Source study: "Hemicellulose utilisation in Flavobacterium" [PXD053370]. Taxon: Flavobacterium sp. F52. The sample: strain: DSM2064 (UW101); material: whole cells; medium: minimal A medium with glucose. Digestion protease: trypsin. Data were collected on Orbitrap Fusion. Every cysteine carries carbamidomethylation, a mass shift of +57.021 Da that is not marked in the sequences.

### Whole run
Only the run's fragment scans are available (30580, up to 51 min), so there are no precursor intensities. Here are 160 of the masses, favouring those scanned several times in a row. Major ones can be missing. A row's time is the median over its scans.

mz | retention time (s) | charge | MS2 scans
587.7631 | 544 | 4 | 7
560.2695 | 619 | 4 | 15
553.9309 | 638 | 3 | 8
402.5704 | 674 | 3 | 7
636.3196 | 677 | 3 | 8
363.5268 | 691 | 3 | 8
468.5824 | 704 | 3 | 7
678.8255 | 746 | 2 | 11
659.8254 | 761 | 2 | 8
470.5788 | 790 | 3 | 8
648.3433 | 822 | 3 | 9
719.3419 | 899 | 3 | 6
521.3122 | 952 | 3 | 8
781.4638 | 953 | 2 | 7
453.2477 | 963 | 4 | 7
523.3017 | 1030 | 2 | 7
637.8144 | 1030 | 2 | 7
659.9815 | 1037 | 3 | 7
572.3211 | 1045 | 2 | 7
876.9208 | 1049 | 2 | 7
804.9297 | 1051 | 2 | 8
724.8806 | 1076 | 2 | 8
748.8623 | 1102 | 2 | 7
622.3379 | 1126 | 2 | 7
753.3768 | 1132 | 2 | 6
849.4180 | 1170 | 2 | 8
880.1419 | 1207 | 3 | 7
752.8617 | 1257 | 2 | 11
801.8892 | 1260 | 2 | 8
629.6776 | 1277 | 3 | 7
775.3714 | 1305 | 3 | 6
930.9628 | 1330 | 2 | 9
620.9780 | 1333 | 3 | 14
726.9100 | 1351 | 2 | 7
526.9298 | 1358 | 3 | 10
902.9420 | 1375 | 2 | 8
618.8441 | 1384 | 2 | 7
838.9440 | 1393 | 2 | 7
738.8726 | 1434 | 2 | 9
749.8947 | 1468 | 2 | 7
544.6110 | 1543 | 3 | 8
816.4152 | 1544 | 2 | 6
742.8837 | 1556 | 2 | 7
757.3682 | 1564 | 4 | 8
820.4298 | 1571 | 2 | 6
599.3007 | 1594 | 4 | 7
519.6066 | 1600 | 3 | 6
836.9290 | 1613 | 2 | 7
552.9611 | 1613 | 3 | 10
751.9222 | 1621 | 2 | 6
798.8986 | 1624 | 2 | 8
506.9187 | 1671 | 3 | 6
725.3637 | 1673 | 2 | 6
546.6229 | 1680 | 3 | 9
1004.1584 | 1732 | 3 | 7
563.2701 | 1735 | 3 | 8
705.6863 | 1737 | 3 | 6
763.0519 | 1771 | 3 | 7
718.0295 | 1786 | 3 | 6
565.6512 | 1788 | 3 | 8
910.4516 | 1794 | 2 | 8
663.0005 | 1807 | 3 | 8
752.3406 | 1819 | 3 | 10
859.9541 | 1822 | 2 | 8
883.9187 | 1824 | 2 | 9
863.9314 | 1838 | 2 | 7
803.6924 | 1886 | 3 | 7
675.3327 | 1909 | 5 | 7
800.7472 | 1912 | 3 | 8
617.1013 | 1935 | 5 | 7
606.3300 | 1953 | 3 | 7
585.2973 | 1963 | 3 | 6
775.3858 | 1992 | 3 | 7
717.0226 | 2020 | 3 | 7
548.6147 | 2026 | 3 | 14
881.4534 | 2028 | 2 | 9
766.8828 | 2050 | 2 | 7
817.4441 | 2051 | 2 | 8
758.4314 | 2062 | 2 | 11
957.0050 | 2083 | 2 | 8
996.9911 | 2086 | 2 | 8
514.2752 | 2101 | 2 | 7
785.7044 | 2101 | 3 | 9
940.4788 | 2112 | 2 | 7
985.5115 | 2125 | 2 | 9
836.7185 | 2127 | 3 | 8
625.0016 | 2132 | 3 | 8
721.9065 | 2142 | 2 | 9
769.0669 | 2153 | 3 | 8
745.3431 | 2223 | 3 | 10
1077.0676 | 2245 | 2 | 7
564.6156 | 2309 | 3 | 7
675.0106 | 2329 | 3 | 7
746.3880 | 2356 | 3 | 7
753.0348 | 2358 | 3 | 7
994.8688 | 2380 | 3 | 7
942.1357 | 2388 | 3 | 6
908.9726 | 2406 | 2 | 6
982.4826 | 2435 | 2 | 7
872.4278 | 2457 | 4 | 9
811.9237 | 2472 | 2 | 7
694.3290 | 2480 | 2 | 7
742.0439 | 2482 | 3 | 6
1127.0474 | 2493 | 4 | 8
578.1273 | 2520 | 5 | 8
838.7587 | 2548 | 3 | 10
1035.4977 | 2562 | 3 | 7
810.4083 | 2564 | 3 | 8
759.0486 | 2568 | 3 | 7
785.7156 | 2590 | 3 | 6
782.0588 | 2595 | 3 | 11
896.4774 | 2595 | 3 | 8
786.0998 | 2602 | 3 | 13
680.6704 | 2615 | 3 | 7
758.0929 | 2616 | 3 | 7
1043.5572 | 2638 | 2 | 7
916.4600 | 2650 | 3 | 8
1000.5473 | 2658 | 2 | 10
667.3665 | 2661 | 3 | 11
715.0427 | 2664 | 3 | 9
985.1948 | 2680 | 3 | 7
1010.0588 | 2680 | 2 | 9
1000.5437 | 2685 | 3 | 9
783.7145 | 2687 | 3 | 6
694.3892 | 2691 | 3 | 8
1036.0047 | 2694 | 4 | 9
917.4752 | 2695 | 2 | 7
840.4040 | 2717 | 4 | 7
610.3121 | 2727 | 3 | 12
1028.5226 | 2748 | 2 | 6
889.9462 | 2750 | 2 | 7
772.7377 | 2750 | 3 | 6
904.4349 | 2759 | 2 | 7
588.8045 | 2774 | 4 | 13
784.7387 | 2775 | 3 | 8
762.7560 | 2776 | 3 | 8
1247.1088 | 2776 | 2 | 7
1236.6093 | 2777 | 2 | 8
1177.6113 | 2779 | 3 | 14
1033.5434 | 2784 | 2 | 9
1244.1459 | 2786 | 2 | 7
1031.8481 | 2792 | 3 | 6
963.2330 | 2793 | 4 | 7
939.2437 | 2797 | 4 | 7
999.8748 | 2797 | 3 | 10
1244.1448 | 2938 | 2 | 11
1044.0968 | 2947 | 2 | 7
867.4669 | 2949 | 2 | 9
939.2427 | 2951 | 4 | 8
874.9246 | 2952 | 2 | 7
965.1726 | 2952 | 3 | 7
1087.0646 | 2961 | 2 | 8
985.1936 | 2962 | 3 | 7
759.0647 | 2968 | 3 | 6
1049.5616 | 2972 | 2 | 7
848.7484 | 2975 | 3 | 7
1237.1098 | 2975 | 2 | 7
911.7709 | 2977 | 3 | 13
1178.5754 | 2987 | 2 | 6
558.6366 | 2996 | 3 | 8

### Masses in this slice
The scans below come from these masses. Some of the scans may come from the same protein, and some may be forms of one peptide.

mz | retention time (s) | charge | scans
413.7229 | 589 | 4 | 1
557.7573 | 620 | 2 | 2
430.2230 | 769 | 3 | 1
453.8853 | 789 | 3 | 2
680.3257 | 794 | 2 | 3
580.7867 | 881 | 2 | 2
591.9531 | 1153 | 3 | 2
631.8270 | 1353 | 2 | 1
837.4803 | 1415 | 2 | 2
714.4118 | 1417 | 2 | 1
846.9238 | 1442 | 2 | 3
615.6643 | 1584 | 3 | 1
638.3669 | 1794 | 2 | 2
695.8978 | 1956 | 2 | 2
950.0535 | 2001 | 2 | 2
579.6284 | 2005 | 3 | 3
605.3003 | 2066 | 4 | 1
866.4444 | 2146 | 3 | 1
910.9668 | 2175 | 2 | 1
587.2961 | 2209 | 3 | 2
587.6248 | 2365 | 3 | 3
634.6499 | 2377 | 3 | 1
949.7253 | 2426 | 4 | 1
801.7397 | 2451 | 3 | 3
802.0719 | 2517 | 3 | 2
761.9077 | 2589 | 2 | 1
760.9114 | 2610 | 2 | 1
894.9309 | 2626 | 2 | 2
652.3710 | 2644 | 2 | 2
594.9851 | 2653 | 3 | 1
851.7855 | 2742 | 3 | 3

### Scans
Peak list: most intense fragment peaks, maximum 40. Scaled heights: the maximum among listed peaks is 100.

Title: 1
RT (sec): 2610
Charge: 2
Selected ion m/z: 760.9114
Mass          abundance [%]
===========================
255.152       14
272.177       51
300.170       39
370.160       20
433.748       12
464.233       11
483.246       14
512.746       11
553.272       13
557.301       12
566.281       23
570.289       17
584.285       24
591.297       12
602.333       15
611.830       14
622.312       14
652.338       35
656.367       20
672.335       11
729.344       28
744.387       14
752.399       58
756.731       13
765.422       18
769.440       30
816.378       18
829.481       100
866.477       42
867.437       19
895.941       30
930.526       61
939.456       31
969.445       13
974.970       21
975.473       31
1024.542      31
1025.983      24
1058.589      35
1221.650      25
Possible identities: {"WLYQTPMDILIK": "90%"}
Source protein: Phosphoribosylformylglycinamidine synthase (purL, A0A444W5F8, Flavobacterium anhuiense)
Peaks accounted for: {"y7": 829.481, "y8": 930.526, "y9": 1058.589, "y10": 1221.650, "b2": 300.170, "a2": 272.177, "precursor-NH3(2+)": 752.399, "internal PMDIL": 570.289}

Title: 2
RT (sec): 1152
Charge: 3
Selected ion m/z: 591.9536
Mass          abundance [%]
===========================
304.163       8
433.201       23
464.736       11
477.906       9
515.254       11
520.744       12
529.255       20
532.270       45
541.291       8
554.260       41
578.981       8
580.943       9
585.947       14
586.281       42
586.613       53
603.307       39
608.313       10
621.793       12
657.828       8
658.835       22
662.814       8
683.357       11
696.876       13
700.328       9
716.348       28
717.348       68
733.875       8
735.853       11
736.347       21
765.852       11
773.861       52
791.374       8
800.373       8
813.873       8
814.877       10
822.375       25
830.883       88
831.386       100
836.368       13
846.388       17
Possible identities: {"LNDDRKWENAVEER": "99%"}
Source protein: Phosphoribosylformylglycinamidine synthase (purL, A0A444W5F8, Flavobacterium anhuiense)
Peaks accounted for: {"y2": 304.163, "y3": 433.201, "y4": 532.270, "y5": 603.307, "y6": 717.348, "y7": 846.388, "y10(2+)": 658.835, "y11(2+)": 716.348, "y12(2+)": 773.861, "y13(2+)": 830.883, "y13(3+)": 554.260, "b7(2+)": 464.736, "b8(2+)": 529.255, "b9(2+)": 586.281, "b10(2+)": 621.793, "b12(2+)": 735.853, "b13(2+)": 800.373, "y6-NH3": 700.328, "y13-NH3(2+)": 822.375, "b8-NH3(2+)": 520.744, "b11-NH3(2+)": 662.814, "b13-H2O(2+)": 791.374, "precursor-H2O(3+)": 585.947, "internal DDRK": 515.254, "y13(2+)+i": 831.386}

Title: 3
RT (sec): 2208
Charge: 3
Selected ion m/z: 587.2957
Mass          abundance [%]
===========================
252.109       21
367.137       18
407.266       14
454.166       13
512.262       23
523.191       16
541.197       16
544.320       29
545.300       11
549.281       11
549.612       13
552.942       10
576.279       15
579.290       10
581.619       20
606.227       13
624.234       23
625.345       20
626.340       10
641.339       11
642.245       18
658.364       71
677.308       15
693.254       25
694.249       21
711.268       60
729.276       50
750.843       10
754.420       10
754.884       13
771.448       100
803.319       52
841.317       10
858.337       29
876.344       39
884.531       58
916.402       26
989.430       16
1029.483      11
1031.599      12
Possible identities: {"NHDSSTSFLLNHFLK": "95%"}
Source protein: Glucose-6-phosphate isomerase (pgi, A0AAC9D3M2, Flavobacterium anhuiense)
Peaks accounted for: {"y3": 407.266, "y4": 544.320, "y5": 658.364, "y6": 771.448, "y7": 884.531, "y8": 1031.599, "y13(2+)": 754.884, "y14(3+)": 549.281, "b2": 252.109, "b3": 367.137, "b4": 454.166, "b5": 541.197, "b6": 642.245, "b7": 729.276, "b8": 876.344, "b9": 989.430, "b12(2+)": 677.308, "b13(2+)": 750.843, "y5-NH3": 641.339, "y6-NH3": 754.420, "b5-H2O": 523.191, "b6-H2O": 624.234, "b7-H2O": 711.268, "b8-H2O": 858.337, "precursor-NH3(3+)": 581.619, "internal LNHF": 512.262, "y14(3+)+i": 549.612}

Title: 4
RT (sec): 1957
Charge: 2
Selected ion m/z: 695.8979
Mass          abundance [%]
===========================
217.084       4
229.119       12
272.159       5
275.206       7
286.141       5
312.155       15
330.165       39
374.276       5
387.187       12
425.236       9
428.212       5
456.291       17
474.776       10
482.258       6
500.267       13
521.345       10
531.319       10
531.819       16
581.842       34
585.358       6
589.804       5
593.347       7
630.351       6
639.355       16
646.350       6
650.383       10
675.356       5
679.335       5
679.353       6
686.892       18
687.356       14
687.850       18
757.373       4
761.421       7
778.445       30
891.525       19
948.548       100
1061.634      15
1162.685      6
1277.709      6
Possible identities: {"IDTIGIQEFVKK": "99%"}
Peaks accounted for: {"y2": 275.206, "y3": 374.276, "y4": 521.345, "y5": 650.383, "y6": 778.445, "y7": 891.525, "y8": 948.548, "y8(2+)": 474.776, "y9": 1061.634, "y9(2+)": 531.319, "y10": 1162.685, "y10(2+)": 581.842, "y11": 1277.709, "y11(2+)": 639.355, "b2": 229.119, "b3": 330.165, "b5": 500.267, "y6-NH3": 761.421, "y11-H2O(2+)": 630.351, "b3-H2O": 312.155, "b4-H2O": 425.236, "b5-H2O": 482.258, "precursor-H2O(2+)": 686.892, "internal TIG": 272.159, "internal DTIG": 387.187, "internal GIQE": 428.212}

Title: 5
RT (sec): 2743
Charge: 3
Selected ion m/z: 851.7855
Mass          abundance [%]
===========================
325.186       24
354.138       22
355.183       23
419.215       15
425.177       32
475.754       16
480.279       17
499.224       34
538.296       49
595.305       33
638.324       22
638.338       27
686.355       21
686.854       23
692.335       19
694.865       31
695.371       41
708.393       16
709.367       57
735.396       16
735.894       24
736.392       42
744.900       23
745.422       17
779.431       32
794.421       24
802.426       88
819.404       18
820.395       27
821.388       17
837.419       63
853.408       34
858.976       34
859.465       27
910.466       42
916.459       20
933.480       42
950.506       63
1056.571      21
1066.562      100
Possible identities: {"QQNAGPLQLPLNNVGVMALDYLGK": "90%"}
Source protein: Phosphoribosylformylglycinamidine synthase (purL, A0A444W5F8, Flavobacterium anhuiense)
Peaks accounted for: {"y4": 480.279, "y5": 595.305, "y6": 708.393, "y7": 779.431, "y8": 910.466, "y10": 1066.562, "y15(2+)": 802.426, "y16(2+)": 858.976, "y20(2+)": 1056.571, "b5": 499.224, "b7": 709.367, "b8": 837.419, "b9": 950.506, "y14-H2O(2+)": 744.900, "b3-NH3": 354.138, "b4-NH3": 425.177, "b7-NH3": 692.335, "b8-H2O": 819.404, "b8-NH3": 820.395, "b9-NH3": 933.480, "internal PLN": 325.186, "internal PLNNV": 538.296}

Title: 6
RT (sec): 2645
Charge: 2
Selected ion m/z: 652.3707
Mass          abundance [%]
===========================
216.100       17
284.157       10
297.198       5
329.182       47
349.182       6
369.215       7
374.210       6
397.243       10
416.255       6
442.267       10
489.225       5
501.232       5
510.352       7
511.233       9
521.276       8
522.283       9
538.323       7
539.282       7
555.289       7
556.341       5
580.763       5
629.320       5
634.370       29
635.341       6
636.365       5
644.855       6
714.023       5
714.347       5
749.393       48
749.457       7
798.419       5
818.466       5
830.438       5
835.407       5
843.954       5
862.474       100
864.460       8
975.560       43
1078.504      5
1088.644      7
Possible identities: {"TNLILDIFAQR": "99%"}
Source protein: GTPase HflX (hflX, A0A444W2U2, Flavobacterium anhuiense)
Peaks accounted for: {"y3": 374.210, "y4": 521.276, "y5": 634.370, "y6": 749.393, "y7": 862.474, "y8": 975.560, "y9": 1088.644, "b2": 216.100, "b3": 329.182, "b4": 442.267, "b5-NH3": 538.323}

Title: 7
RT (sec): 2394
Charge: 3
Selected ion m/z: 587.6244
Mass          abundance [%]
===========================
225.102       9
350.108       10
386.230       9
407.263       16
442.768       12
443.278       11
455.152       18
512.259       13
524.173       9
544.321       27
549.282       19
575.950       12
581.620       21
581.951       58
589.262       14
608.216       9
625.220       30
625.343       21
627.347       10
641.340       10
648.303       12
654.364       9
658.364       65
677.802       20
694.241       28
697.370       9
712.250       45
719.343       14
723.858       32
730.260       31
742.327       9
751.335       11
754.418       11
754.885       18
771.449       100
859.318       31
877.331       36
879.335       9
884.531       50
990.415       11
Relative to scan 3, this peptide measures about 0.99 Da heavier. Recurring here: that scan's y3, y4, y5, y6, y7, y13(2+) and y14(3+). Shifted by that mass, divided by the ion's charge: that scan's b4 to 455.152, b7 to 730.260, b8 to 877.331, b9 to 990.415, b12(2+) to 677.802.
Possible identities: {"N(deam)HDSSTSFLLNHFLK": "99%"}
Source protein: Glucose-6-phosphate isomerase (pgi, A0AAC9D3M2, Flavobacterium anhuiense)
Peaks accounted for: {"y3": 407.263, "y4": 544.321, "y5": 658.364, "y6": 771.449, "y6(2+)": 386.230, "y7": 884.531, "y7(2+)": 442.768, "y12(2+)": 697.370, "y13(2+)": 754.885, "y14(3+)": 549.282, "b4": 455.152, "b7": 730.260, "b8": 877.331, "b9": 990.415, "b12(2+)": 677.802, "b13(2+)": 751.335, "y5-NH3": 641.340, "y6-NH3": 754.418, "b3-H2O": 350.108, "b5-H2O": 524.173, "b6-H2O": 625.220, "b7-H2O": 712.250, "b8-H2O": 859.318, "b13-H2O(2+)": 742.327, "precursor-H2O(3+)": 581.620, "precursor-NH3(3+)": 581.951, "internal LNHF": 512.259}

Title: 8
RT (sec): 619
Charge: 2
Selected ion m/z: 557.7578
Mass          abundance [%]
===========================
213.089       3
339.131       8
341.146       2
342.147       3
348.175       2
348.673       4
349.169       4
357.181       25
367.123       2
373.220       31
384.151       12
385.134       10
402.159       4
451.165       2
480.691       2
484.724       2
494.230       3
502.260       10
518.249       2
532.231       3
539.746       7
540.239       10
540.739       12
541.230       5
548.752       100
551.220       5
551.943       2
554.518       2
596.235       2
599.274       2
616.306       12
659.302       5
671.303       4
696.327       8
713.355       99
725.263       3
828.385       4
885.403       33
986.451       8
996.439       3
Possible identities: {"QTGDPNEPTR": "99%"}
Peaks accounted for: {"y3": 373.220, "y4": 502.260, "y5": 616.306, "y6": 713.355, "y6(2+)": 357.181, "y7": 828.385, "y8": 885.403, "y9": 986.451, "b4": 402.159, "y5-NH3": 599.274, "y6-NH3": 696.327, "y6-H2O(2+)": 348.175, "y9-H2O(2+)": 484.724, "b2-NH3": 213.089, "b4-H2O": 384.151, "b4-NH3": 385.134, "b6-NH3": 596.235, "precursor-H2O(2+)": 548.752, "internal PNE": 341.146}

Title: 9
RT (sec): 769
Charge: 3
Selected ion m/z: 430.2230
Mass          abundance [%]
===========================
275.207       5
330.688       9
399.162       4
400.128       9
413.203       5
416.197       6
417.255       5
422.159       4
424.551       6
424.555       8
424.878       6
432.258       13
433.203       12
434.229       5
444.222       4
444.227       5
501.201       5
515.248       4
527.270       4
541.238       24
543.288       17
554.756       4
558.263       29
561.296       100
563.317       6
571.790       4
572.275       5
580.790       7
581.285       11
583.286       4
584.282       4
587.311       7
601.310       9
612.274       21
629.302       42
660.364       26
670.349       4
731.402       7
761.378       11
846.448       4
Possible identities: {"KWENAVEERK": "99%"}
Source protein: Phosphoribosylformylglycinamidine synthase (purL, A0A444W5F8, Flavobacterium anhuiense)
Peaks accounted for: {"y3": 432.258, "y4": 561.296, "y5": 660.364, "y5(2+)": 330.688, "y6": 731.402, "y9(2+)": 580.790, "b3": 444.222, "b4": 558.263, "b5": 629.302, "b9(2+)": 571.790, "y4-H2O": 543.288, "y9-NH3(2+)": 572.275, "b4-NH3": 541.238, "b5-NH3": 612.274, "a5": 601.310, "precursor-NH3(3+)": 424.551}

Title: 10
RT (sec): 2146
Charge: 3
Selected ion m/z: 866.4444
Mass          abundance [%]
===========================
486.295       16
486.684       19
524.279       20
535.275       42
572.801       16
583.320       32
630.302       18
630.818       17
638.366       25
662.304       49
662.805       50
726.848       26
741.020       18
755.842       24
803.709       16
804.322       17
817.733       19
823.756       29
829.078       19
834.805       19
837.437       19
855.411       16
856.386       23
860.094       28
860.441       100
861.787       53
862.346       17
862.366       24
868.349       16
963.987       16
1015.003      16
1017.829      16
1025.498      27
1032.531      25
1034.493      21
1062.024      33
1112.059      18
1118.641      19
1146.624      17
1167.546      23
Possible identities: {"RIPTDFIGFVKPLYGNEDHHNK": "60%", "none of these": "40%"}
Source protein: Glucose-6-phosphate isomerase (pgi, A0AAC9D3M2, Flavobacterium anhuiense), if the peptide is right
Peaks accounted for: {"y4": 535.275, "y11(2+)": 662.304, "b5": 583.320, "b9(2+)": 524.279, "b10": 1146.624, "precursor-H2O(3+)": 860.441, "y11(2+)+i": 662.805}

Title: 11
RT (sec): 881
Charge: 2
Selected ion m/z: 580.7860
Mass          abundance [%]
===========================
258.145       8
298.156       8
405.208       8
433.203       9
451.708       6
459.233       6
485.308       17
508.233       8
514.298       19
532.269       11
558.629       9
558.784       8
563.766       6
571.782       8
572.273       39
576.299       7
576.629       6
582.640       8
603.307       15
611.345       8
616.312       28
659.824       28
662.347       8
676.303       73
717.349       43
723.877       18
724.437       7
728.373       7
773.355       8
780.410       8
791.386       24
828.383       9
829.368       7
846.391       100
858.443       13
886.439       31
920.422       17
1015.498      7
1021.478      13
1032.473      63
Compared with scan 9, the neutral mass is about 128.09 Da lighter. Moved by the same mass: that scan's y4 to 433.203 (y3 here), y5 to 532.269 (y4 here), y6 to 603.307 (y5 here).
Possible identities: {"KWENAVEER": "99%"}
Source protein: Phosphoribosylformylglycinamidine synthase (purL, A0A444W5F8, Flavobacterium anhuiense)
Peaks accounted for: {"y3": 433.203, "y4": 532.269, "y5": 603.307, "y6": 717.349, "y7": 846.391, "y8": 1032.473, "b6": 728.373, "y7-H2O": 828.383, "y7-NH3": 829.368, "b2-NH3": 298.156, "precursor-H2O(2+)": 571.782, "precursor-NH3(2+)": 572.273}
Further peaks fit a co-eluting peptide: RFEQDPIQK, charge 2, m/z 580.80; its peaks: y4 485.308, b5 676.303, b6 773.355, b7 886.439

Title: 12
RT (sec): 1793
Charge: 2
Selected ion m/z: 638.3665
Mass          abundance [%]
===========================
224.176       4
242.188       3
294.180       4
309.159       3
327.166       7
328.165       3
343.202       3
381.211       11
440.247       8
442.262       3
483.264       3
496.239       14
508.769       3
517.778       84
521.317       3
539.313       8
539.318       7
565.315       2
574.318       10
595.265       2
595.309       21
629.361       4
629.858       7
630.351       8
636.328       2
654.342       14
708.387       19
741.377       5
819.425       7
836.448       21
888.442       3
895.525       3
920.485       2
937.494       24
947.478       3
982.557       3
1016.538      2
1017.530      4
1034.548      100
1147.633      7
Possible identities: {"KLPTQLVDSFK": "99%"}
Source protein: GTPase HflX (hflX, A0A444W2U2, Flavobacterium anhuiense)
Peaks accounted for: {"y2": 294.180, "y3": 381.211, "y4": 496.239, "y5": 595.309, "y6": 708.387, "y7": 836.448, "y8": 937.494, "y9": 1034.548, "y9(2+)": 517.778, "y10": 1147.633, "y10(2+)": 574.318, "b2": 242.188, "b8": 895.525, "b9": 982.557, "b10(2+)": 565.315, "y7-NH3": 819.425, "y9-H2O": 1016.538, "y9-NH3": 1017.530, "y9-H2O(2+)": 508.769, "b2-H2O": 224.176, "b9-NH3(2+)": 483.264, "precursor-H2O(2+)": 629.361, "precursor-NH3(2+)": 629.858, "internal PTQ": 327.166, "internal LPTQ": 440.247, "internal TQLV": 442.262, "internal PTQLV": 539.318, "internal PTQLVD": 654.342}

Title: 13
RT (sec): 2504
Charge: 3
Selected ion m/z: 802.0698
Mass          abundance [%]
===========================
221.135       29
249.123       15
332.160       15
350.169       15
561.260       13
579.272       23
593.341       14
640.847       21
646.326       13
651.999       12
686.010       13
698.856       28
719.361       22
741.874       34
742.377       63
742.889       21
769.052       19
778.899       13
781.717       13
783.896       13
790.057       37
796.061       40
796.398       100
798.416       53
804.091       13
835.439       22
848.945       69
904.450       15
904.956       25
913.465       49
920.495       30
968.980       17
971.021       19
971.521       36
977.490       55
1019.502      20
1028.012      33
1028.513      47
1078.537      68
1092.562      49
Possible identities: {"TFTTQETLSN(deam)SETIKEWFLK": "85%", "none of these": "15%"}
Source protein: Glucose-6-phosphate isomerase (pgi, A0AAC9D3M2, Flavobacterium anhuiense)
Peaks accounted for: {"y4": 593.341, "y10(2+)": 640.847, "y12(2+)": 741.874, "y13(2+)": 798.416, "y14(2+)": 848.945, "y15(2+)": 913.465, "y16(2+)": 977.490, "y17(2+)": 1028.012, "y18(2+)": 1078.537, "y18(3+)": 719.361, "b2": 249.123, "b3": 350.169, "b5": 579.272, "y15-NH3(2+)": 904.956, "y16-NH3(2+)": 968.980, "y17-NH3(2+)": 1019.502, "b3-H2O": 332.160, "b5-H2O": 561.260, "b8-H2O": 904.450, "precursor-H2O(3+)": 796.061, "precursor-NH3(3+)": 796.398, "y17(2+)+i": 1028.513}

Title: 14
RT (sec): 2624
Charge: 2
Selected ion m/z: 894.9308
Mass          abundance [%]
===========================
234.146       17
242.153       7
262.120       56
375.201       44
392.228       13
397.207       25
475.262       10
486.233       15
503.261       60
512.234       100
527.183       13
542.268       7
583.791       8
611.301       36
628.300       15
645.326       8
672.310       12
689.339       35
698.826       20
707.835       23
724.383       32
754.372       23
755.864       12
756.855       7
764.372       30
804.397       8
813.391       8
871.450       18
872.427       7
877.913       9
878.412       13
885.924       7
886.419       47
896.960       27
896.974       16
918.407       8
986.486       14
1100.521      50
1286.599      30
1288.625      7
Possible identities: {"FNLQWNDFLVDYSK": "99%"}
Source protein: Glucose-6-phosphate isomerase (pgi, A0AAC9D3M2, Flavobacterium anhuiense)
Peaks accounted for: {"y2": 234.146, "y3": 397.207, "y4": 512.234, "y5": 611.301, "y6": 724.383, "y7": 871.450, "y8": 986.486, "y9": 1100.521, "y10": 1286.599, "y11(2+)": 707.835, "y12(2+)": 764.372, "b2": 262.120, "b3": 375.201, "b4": 503.261, "b5": 689.339, "b7": 918.407, "y11-H2O(2+)": 698.826, "y12-NH3(2+)": 755.864, "b4-NH3": 486.233, "b5-NH3": 672.310, "a4": 475.262, "precursor-H2O(2+)": 885.924, "precursor-NH3(2+)": 886.419, "internal NLQW": 542.268}

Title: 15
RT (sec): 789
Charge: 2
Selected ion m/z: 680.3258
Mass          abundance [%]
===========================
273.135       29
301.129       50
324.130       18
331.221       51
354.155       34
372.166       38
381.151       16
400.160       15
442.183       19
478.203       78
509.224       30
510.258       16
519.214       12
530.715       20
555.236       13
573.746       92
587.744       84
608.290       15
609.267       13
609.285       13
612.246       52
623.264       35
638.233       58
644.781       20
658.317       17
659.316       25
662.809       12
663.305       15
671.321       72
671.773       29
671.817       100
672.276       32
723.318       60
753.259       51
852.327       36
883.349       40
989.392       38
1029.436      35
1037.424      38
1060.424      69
Possible identities: {"GPGETEIETDRR": "60%", "none of these": "40%"}
Source protein: GTPase HflX (hflX, A0A444W2U2, Flavobacterium anhuiense), if the peptide is right
Peaks accounted for: {"y2": 331.221, "y8(2+)": 510.258, "b10": 1029.436, "y5-H2O": 658.317, "y5-NH3": 659.316, "precursor-H2O(2+)": 671.321, "precursor-NH3(2+)": 671.817}

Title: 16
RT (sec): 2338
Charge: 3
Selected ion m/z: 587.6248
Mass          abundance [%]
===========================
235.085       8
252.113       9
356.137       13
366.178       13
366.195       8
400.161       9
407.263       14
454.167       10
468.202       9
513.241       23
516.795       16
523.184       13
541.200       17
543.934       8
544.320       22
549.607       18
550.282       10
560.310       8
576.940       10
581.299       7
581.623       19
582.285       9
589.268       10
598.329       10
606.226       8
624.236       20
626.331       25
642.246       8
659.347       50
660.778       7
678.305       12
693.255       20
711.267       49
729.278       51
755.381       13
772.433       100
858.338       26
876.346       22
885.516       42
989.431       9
Relative to scan 3, this peptide measures about 0.99 Da heavier. The peaks in common include scan 3's b4, b5, b6, b7, b8, b9, y3 and y4. Moved by the same mass, divided by the ion's charge: scan 3's y5 to 659.347, y6 to 772.433, y7 to 885.516, y13(2+) to 755.381, y14(3+) to 549.607.
Possible identities: {"NHDSSTSFLLN(deam)HFLK": "98%"}
Source protein: Glucose-6-phosphate isomerase (pgi, A0AAC9D3M2, Flavobacterium anhuiense)
Peaks accounted for: {"y3": 407.263, "y4": 544.320, "y5": 659.347, "y6": 772.433, "y7": 885.516, "y8(2+)": 516.795, "y9(2+)": 560.310, "y13(2+)": 755.381, "y14(3+)": 549.607, "b4": 454.167, "b5": 541.200, "b6": 642.246, "b7": 729.278, "b8": 876.346, "b9": 989.431, "b2-NH3": 235.085, "b5-H2O": 523.184, "b6-H2O": 624.236, "b7-H2O": 711.267, "b7-H2O(2+)": 356.137, "b8-H2O": 858.338, "precursor-H2O(3+)": 581.623, "internal LN(deam)H": 366.178, "internal N(deam)HF": 400.161, "internal LN(deam)HF": 513.241}

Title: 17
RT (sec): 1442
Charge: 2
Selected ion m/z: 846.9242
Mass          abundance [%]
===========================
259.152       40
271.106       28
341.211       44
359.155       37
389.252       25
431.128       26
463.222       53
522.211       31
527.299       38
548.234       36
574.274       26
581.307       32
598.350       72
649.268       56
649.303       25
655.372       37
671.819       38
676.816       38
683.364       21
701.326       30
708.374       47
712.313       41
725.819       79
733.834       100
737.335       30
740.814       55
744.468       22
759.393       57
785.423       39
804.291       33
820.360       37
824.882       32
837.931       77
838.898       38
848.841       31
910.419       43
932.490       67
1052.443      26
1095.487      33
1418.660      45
Possible identities: {"LLNEKGEFLSGDDGAK": "90%"}
Peaks accounted for: {"y7": 649.268, "y11": 1095.487, "y13(2+)": 676.816, "y14(2+)": 733.834, "b3": 341.211, "b5": 598.350, "b6": 655.372, "b13": 1418.660, "b13-NH3(2+)": 701.326}

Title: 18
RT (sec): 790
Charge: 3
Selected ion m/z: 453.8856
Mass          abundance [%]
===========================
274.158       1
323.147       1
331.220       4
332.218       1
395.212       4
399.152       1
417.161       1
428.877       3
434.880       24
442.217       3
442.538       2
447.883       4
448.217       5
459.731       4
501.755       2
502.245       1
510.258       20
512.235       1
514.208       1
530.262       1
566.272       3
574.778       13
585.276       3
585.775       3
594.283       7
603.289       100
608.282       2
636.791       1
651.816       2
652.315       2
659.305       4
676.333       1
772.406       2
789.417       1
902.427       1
Possible identities: {"GPGETEIETDRR": "99%"}
Source protein: GTPase HflX (hflX, A0A444W2U2, Flavobacterium anhuiense)
Peaks accounted for: {"y2": 331.220, "y5": 676.333, "y6": 789.417, "y6(2+)": 395.212, "y7(2+)": 459.731, "y8(2+)": 510.258, "y9(2+)": 574.778, "y10(2+)": 603.289, "y11(2+)": 651.816, "y11(3+)": 434.880, "y4-NH3": 530.262, "y5-NH3": 659.305, "y10-H2O(2+)": 594.283, "precursor-H2O(3+)": 447.883, "internal GETE": 417.161, "precursor-H2O(3+)+i": 448.217, "y11(2+)+i": 652.315}

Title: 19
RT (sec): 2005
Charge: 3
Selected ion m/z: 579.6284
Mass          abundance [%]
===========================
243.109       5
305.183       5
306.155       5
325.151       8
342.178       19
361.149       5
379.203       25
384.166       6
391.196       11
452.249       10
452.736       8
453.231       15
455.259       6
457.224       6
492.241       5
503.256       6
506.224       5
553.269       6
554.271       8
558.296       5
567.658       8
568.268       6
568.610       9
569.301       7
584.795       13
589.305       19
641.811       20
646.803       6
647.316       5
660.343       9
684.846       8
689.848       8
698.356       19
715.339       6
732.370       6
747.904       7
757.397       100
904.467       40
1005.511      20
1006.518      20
Possible identities: {"NQVLNYTFPAHFTGK": "99%"}
Source protein: Phosphoribosylformylglycinamidine synthase (purL, A0A444W5F8, Flavobacterium anhuiense)
Peaks accounted for: {"y3": 305.183, "y4": 452.249, "y5": 589.305, "y6": 660.343, "y7": 757.397, "y7(2+)": 379.203, "y8": 904.467, "y8(2+)": 452.736, "y9": 1005.511, "y9(2+)": 503.256, "y10(2+)": 584.795, "y11(2+)": 641.811, "y12(2+)": 698.356, "b2": 243.109, "b3": 342.178, "b4": 455.259, "b5": 569.301, "b6": 732.370, "y12-NH3(2+)": 689.848, "b3-NH3": 325.151, "b6-NH3": 715.339, "internal PAH": 306.155, "internal LNY": 391.196, "internal LNYT": 492.241, "internal PAHFT": 554.271, "y9+i": 1006.518}

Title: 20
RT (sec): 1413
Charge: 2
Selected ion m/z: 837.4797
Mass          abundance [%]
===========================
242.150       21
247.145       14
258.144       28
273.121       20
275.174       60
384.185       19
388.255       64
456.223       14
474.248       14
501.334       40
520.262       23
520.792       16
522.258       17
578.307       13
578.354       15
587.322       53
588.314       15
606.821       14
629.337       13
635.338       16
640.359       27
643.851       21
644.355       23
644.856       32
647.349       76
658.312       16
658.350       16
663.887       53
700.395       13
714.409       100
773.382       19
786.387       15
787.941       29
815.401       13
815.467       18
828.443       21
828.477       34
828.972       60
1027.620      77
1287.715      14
Possible identities: {"VFTGNKPTNTILIQK": "99%"}
Source protein: Glucose-6-phosphate isomerase (pgi, A0AAC9D3M2, Flavobacterium anhuiense)
Peaks accounted for: {"y2": 275.174, "y3": 388.255, "y4": 501.334, "y9": 1027.620, "y10(2+)": 578.354, "y12(2+)": 663.887, "y13(2+)": 714.409, "y14(2+)": 787.941, "b2": 247.145, "b6": 647.349, "b11(2+)": 587.322, "b12(2+)": 643.851, "b13(2+)": 700.395, "y2-NH3": 258.144, "b6-H2O": 629.337, "b10-NH3(2+)": 522.258, "b11-H2O(2+)": 578.307, "b12-NH3(2+)": 635.338, "precursor-H2O(2+)": 828.477, "precursor-NH3(2+)": 828.972, "internal IQ": 242.150, "internal PTNTIL": 640.359, "b12(2+)+i": 644.355, "b12(2+)+2i": 644.856}

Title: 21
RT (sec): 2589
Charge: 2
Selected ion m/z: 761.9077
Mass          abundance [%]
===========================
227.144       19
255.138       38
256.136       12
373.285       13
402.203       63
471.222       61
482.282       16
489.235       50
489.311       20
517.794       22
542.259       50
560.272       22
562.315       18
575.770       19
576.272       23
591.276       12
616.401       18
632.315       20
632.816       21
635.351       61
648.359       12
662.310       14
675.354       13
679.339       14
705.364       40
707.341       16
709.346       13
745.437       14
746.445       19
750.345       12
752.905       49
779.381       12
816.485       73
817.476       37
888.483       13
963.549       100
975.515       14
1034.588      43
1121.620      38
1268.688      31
Possible identities: {"(+26)-IDFSAFAEKDLLK": "90%"}
Source protein: Phosphoribosylformylglycinamidine synthase (purL, A0A444W5F8, Flavobacterium anhuiense)
Peaks accounted for: {"y3": 373.285, "y5": 616.401, "y6": 745.437, "y7": 816.485, "y8": 963.549, "y8(2+)": 482.282, "y9": 1034.588, "y9(2+)": 517.794, "y10": 1121.620, "y11": 1268.688, "b2": 255.138, "b3": 402.203, "b4": 489.235, "b5": 560.272, "b6": 707.341, "b10(2+)": 575.770, "b11(2+)": 632.315, "b4-H2O": 471.222, "b5-H2O": 542.259, "precursor-H2O(2+)": 752.905, "b10(2+)+i": 576.272, "b11(2+)+i": 632.816}

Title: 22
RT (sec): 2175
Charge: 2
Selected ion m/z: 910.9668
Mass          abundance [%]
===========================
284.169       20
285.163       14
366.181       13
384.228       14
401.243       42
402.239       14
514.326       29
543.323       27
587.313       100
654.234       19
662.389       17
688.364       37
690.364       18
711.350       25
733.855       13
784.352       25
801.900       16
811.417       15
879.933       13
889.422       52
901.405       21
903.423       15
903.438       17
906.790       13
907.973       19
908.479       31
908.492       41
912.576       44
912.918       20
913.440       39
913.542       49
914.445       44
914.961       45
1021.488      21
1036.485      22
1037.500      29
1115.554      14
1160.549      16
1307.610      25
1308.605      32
Possible identities: {"ISTVIFDDELTPSQQK": "90%"}
Source protein: GTPase HflX (hflX, A0A444W2U2, Flavobacterium anhuiense)
Peaks accounted for: {"y5": 587.313, "y6": 688.364, "y10": 1160.549, "y11": 1307.610, "b4": 401.243, "b5": 514.326, "y14-H2O(2+)": 801.900, "b10-H2O": 1115.554, "y11+i": 1308.605}

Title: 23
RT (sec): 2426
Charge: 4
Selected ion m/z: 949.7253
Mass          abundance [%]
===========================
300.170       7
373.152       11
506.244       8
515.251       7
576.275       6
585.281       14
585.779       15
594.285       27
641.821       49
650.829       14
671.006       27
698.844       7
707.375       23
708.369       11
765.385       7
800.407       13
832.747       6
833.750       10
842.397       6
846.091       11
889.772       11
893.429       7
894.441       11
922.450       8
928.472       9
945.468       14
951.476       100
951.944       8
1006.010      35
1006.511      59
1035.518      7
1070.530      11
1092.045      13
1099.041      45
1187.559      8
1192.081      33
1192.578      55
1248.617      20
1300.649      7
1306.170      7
Possible identities: no peptide assigned

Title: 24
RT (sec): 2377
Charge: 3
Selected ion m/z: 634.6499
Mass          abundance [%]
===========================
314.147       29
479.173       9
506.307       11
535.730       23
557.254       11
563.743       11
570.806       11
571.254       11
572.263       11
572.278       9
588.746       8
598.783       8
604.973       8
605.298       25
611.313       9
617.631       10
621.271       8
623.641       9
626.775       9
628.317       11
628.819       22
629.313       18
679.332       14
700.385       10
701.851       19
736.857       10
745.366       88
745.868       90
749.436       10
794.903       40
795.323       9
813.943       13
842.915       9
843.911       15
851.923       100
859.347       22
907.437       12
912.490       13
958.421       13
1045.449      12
Possible identities: {"AQNVSFDEVYDKFALR": "99%"}
Peaks accounted for: {"y4": 506.307, "y6": 749.436, "y7": 912.490, "y9(2+)": 570.806, "y10(2+)": 628.317, "y11(2+)": 701.851, "y12(2+)": 745.366, "y13(2+)": 794.903, "y14(2+)": 851.923, "b3": 314.147, "y12-NH3(2+)": 736.857, "y14-H2O(2+)": 842.915, "y15-NH3(2+)": 907.437, "internal SFDE": 479.173, "y12(2+)+i": 745.868}

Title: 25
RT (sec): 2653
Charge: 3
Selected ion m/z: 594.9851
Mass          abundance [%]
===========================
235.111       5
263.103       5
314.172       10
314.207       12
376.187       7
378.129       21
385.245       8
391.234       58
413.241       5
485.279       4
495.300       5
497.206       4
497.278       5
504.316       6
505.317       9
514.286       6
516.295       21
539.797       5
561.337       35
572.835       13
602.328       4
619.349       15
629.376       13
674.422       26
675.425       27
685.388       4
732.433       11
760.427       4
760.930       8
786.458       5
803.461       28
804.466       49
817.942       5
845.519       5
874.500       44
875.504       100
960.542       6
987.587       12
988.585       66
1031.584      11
Possible identities: no reliable match
Part of the spectrum fits: SLLAELGLPFK, charge 2, m/z 594.35; its peaks: b3 314.207, b4 385.245, y3 391.234, y4 504.316, b5 514.286, y5 561.337, y6 674.422, y7 803.461, y8 874.500, y9 987.587

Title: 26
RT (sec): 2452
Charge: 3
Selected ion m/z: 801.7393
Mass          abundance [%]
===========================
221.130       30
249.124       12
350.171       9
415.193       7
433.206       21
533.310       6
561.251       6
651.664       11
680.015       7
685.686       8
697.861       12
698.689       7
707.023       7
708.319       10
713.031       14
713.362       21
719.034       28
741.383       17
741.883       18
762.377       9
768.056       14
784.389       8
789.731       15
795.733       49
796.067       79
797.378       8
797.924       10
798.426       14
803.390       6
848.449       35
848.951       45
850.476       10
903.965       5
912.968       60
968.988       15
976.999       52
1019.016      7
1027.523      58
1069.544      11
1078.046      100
Relative to scan 13, this peptide measures about 0.99 Da lighter. Recurring here: that scan's b2 and b3. Moved by the same mass, divided by the ion's charge: that scan's y12(2+) to 741.383, y13(2+) to 797.924, y14(2+) to 848.449, y15(2+) to 912.968, y16(2+) to 976.999.
Possible identities: {"TFTTQETLSNSETIKEWFLK": "90%"}
Source protein: Glucose-6-phosphate isomerase (pgi, A0AAC9D3M2, Flavobacterium anhuiense)
Peaks accounted for: {"y6": 850.476, "y11(2+)": 697.861, "y12(2+)": 741.383, "y13(2+)": 797.924, "y14(2+)": 848.449, "y15(2+)": 912.968, "y16(2+)": 976.999, "y17(2+)": 1027.523, "y18(2+)": 1078.046, "y18(3+)": 719.034, "y19(3+)": 768.056, "b2": 249.124, "b3": 350.171, "b6": 708.319, "y15-H2O(2+)": 903.965, "y17-NH3(2+)": 1019.016, "b4-H2O": 433.206, "a2": 221.130, "precursor-H2O(3+)": 795.733, "precursor-NH3(3+)": 796.067, "y12(2+)+i": 741.883, "y13(2+)+i": 798.426, "y14(2+)+i": 848.951}

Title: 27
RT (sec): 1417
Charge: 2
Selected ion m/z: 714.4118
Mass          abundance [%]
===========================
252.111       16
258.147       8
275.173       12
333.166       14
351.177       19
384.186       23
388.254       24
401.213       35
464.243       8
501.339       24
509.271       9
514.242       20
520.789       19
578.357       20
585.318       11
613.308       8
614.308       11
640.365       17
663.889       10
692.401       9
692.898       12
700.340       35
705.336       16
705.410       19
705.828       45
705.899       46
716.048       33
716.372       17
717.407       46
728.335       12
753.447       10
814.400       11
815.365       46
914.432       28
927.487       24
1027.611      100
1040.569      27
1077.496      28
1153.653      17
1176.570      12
Against scan 20, this peptide measures about 246.14 Da lighter. Recurring here: scan 20's y2, y3, y4, y9, y10(2+) and y12(2+). Shifted by that mass, divided by the ion's charge: that scan's b6 to 401.213 (b4 here), b11(2+) to 464.243 (b9(2+) here), b12(2+) to 520.789 (b10(2+) here).
Possible identities: {"TGNKPTNTILIQK": "99%"}
Source protein: Glucose-6-phosphate isomerase (pgi, A0AAC9D3M2, Flavobacterium anhuiense)
Peaks accounted for: {"y2": 275.173, "y3": 388.254, "y4": 501.339, "y9": 1027.611, "y10(2+)": 578.357, "y12(2+)": 663.889, "b4": 401.213, "b8": 814.400, "b9": 927.487, "b9(2+)": 464.243, "b10": 1040.569, "b10(2+)": 520.789, "b11": 1153.653, "y2-NH3": 258.147, "b4-NH3": 384.186, "precursor-H2O(2+)": 705.410, "precursor-NH3(2+)": 705.899, "internal PTNTIL": 640.365}

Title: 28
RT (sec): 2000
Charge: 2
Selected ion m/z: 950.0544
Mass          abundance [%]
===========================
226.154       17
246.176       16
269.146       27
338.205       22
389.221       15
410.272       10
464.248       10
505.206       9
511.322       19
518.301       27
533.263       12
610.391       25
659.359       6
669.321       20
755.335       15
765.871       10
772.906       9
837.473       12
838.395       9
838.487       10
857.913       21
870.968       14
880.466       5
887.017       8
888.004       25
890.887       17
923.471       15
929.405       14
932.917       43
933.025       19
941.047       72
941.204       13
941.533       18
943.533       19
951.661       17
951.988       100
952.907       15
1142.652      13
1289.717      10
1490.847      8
Possible identities: {"KPAITVFPDSIVLTNKR": "90%"}
Source protein: YokE-like PH domain-containing protein (NU08_0972, A0A444W3D2, Flavobacterium anhuiense)
Peaks accounted for: {"y4": 518.301, "y10": 1142.652, "y11": 1289.717, "y15(2+)": 837.473, "b2": 226.154, "b4": 410.272, "b5": 511.322, "b6": 610.391, "precursor-H2O(2+)": 941.047, "precursor-NH3(2+)": 941.533}

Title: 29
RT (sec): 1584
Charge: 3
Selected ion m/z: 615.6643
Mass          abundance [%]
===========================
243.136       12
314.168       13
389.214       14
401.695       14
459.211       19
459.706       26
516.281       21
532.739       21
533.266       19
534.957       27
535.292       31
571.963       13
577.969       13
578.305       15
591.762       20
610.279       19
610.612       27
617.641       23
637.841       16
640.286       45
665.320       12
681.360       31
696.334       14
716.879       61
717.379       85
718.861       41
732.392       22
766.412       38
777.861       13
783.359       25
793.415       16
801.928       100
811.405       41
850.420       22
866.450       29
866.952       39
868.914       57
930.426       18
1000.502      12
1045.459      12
Possible identities: {"LEAVASKDWLTNKVDR": "99%"}
Source protein: Phosphoribosylformylglycinamidine synthase (purL, A0A444W5F8, Flavobacterium anhuiense)
Peaks accounted for: {"y3": 389.214, "y6": 732.392, "y8(2+)": 516.281, "y10(2+)": 637.841, "y11(2+)": 681.360, "y12(2+)": 716.879, "y13(2+)": 766.412, "y14(2+)": 801.928, "y14(3+)": 534.957, "y15(2+)": 866.450, "y15(3+)": 577.969, "b2": 243.136, "b3": 314.168, "b9": 1000.502, "y14-NH3(2+)": 793.415, "y14(3+)+i": 535.292, "y15(3+)+i": 578.305, "y12(2+)+i": 717.379, "y15(2+)+i": 866.952}

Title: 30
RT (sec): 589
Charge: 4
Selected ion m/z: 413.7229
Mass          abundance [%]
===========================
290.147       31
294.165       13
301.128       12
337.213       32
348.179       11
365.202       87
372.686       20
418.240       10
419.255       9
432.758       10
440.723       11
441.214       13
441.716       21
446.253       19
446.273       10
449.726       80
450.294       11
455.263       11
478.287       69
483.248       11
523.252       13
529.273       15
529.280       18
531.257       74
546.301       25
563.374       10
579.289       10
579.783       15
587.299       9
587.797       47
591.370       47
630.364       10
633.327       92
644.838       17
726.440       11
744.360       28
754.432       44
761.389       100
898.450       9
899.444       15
Possible identities: {"RHAILYHQSQKDR": "99%"}
Peaks accounted for: {"y2": 290.147, "y3": 418.240, "y4": 546.301, "y5": 633.327, "y6": 761.389, "y7": 898.450, "y7(2+)": 449.726, "y8(2+)": 531.257, "y9(2+)": 587.797, "b2": 294.165, "b3": 365.202, "b4": 478.287, "b5": 591.370, "b6": 754.432, "b7(2+)": 446.253, "y4-NH3": 529.273, "y6-NH3": 744.360, "y6-NH3(2+)": 372.686, "y7-H2O(2+)": 440.723, "y7-NH3(2+)": 441.214, "y9-NH3(2+)": 579.289, "b3-NH3": 348.179, "a3": 337.213, "a4": 450.294, "a5": 563.374, "a6": 726.440, "internal YH": 301.128}

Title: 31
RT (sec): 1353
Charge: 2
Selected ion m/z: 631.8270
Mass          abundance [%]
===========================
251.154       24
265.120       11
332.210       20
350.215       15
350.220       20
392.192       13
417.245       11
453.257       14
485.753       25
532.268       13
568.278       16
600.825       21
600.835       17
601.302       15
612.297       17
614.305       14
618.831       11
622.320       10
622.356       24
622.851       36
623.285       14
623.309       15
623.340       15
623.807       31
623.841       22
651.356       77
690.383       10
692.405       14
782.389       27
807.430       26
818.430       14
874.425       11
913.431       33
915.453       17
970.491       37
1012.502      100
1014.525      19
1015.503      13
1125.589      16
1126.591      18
Possible identities: {"HLVMMPHIER": "99%"}
Source protein: Phosphoribosylformylglycinamidine synthase (purL, A0A444W5F8, Flavobacterium anhuiense)
Peaks accounted for: {"y3": 417.245, "y5": 651.356, "y6": 782.389, "y7": 913.431, "y8": 1012.502, "y9": 1125.589, "b3": 350.220, "b5": 612.297, "b3-H2O": 332.210, "precursor-NH3(2+)": 623.309, "y9+i": 1126.591}

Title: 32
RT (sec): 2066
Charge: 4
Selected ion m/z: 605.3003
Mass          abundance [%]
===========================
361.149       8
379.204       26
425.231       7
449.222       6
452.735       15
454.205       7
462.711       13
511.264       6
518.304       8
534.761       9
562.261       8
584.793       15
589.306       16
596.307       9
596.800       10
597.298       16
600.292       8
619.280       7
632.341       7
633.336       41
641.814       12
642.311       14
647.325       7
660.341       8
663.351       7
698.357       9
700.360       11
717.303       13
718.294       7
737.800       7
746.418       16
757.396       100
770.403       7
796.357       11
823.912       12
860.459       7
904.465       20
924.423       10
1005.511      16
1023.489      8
Compared with scan 19, the neutral mass is about 681.31 Da heavier. Shared peaks include that scan's y7, y7(2+), y8, y8(2+), y9, y10(2+), y11(2+) and y12(2+). Shifted by that mass: scan 19's b2 to 924.423 (b7 here), b3 to 1023.489 (b8 here).
Possible identities: {"FENYKNQVLNYTFPAHFTGK": "99%"}
Source protein: Phosphoribosylformylglycinamidine synthase (purL, A0A444W5F8, Flavobacterium anhuiense)
Peaks accounted for: {"y5": 589.306, "y6": 660.341, "y7": 757.396, "y7(2+)": 379.204, "y8": 904.465, "y8(2+)": 452.735, "y9": 1005.511, "y10(2+)": 584.793, "y11(2+)": 641.814, "y12(2+)": 698.357, "b6": 796.357, "b7": 924.423, "b7(2+)": 462.711, "b8": 1023.489, "b7-NH3(2+)": 454.205, "y11(2+)+i": 642.311}

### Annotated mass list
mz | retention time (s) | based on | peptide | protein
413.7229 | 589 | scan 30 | RHAILYHQSQKDR | -
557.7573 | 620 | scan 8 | QTGDPNEPTR | -
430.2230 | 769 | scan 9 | KWENAVEERK | purL
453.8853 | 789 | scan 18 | GPGETEIETDRR | hflX
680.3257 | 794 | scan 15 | GPGETEIETDRR (uncertain) | hflX, if the peptide is right
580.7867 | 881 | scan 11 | KWENAVEER | purL
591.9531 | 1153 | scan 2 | LNDDRKWENAVEER | purL
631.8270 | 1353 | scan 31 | HLVMMPHIER | purL
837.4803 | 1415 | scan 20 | VFTGNKPTNTILIQK | pgi
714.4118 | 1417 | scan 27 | TGNKPTNTILIQK | pgi
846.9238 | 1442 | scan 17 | LLNEKGEFLSGDDGAK | -
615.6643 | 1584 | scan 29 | LEAVASKDWLTNKVDR | purL
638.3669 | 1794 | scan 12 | KLPTQLVDSFK | hflX
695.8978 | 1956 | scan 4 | IDTIGIQEFVKK | -
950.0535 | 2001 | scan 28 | KPAITVFPDSIVLTNKR | YokE-like PH domain-containing protein (A0A444W3D2)
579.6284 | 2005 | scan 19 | NQVLNYTFPAHFTGK | purL
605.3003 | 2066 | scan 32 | FENYKNQVLNYTFPAHFTGK | purL
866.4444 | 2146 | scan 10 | RIPTDFIGFVKPLYGNEDHHNK (uncertain) | pgi, if the peptide is right
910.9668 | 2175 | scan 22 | ISTVIFDDELTPSQQK | hflX
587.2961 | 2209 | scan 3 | NHDSSTSFLLNHFLK | pgi
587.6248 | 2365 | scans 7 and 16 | N(deam)HDSSTSFLLNHFLK | pgi
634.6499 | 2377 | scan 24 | AQNVSFDEVYDKFALR | -
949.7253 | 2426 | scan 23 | no label | -
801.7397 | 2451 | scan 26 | TFTTQETLSNSETIKEWFLK | pgi
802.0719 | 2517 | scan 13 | TFTTQETLSN(deam)SETIKEWFLK | pgi
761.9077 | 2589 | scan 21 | (+26)-IDFSAFAEKDLLK | purL
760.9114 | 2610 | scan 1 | WLYQTPMDILIK | purL
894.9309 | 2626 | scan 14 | FNLQWNDFLVDYSK | pgi
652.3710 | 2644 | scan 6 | TNLILDIFAQR | hflX
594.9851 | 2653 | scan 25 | no label | -
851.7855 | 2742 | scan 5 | QQNAGPLQLPLNNVGVMALDYLGK | purL

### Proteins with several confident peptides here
- Scans 1, 2, 5, 9, 11, 19, 21, 29, 31 and 32: 10 peptides of Phosphoribosylformylglycinamidine synthase (purL, A0A444W5F8, Flavobacterium anhuiense). These scans cover residues 295-321, 589-604, 613-636, 850-862, 941-960 and 1173-1182 of its 1217 residues.
- Scans 3, 7, 13, 14, 16, 20, 26 and 27: 5 peptides of Glucose-6-phosphate isomerase (pgi, A0AAC9D3M2, Flavobacterium anhuiense). These scans cover residues 43-56, 210-229, 462-476 and 531-545 of its 547 residues. Scan 10 may belong here too.
- Scans 6, 12, 18 and 22: 4 peptides of GTPase HflX (hflX, A0A444W2U2, Flavobacterium anhuiense). These scans cover residues 79-94, 108-118, 158-169 and 259-269 of its 410 residues. Scan 15 may belong here too.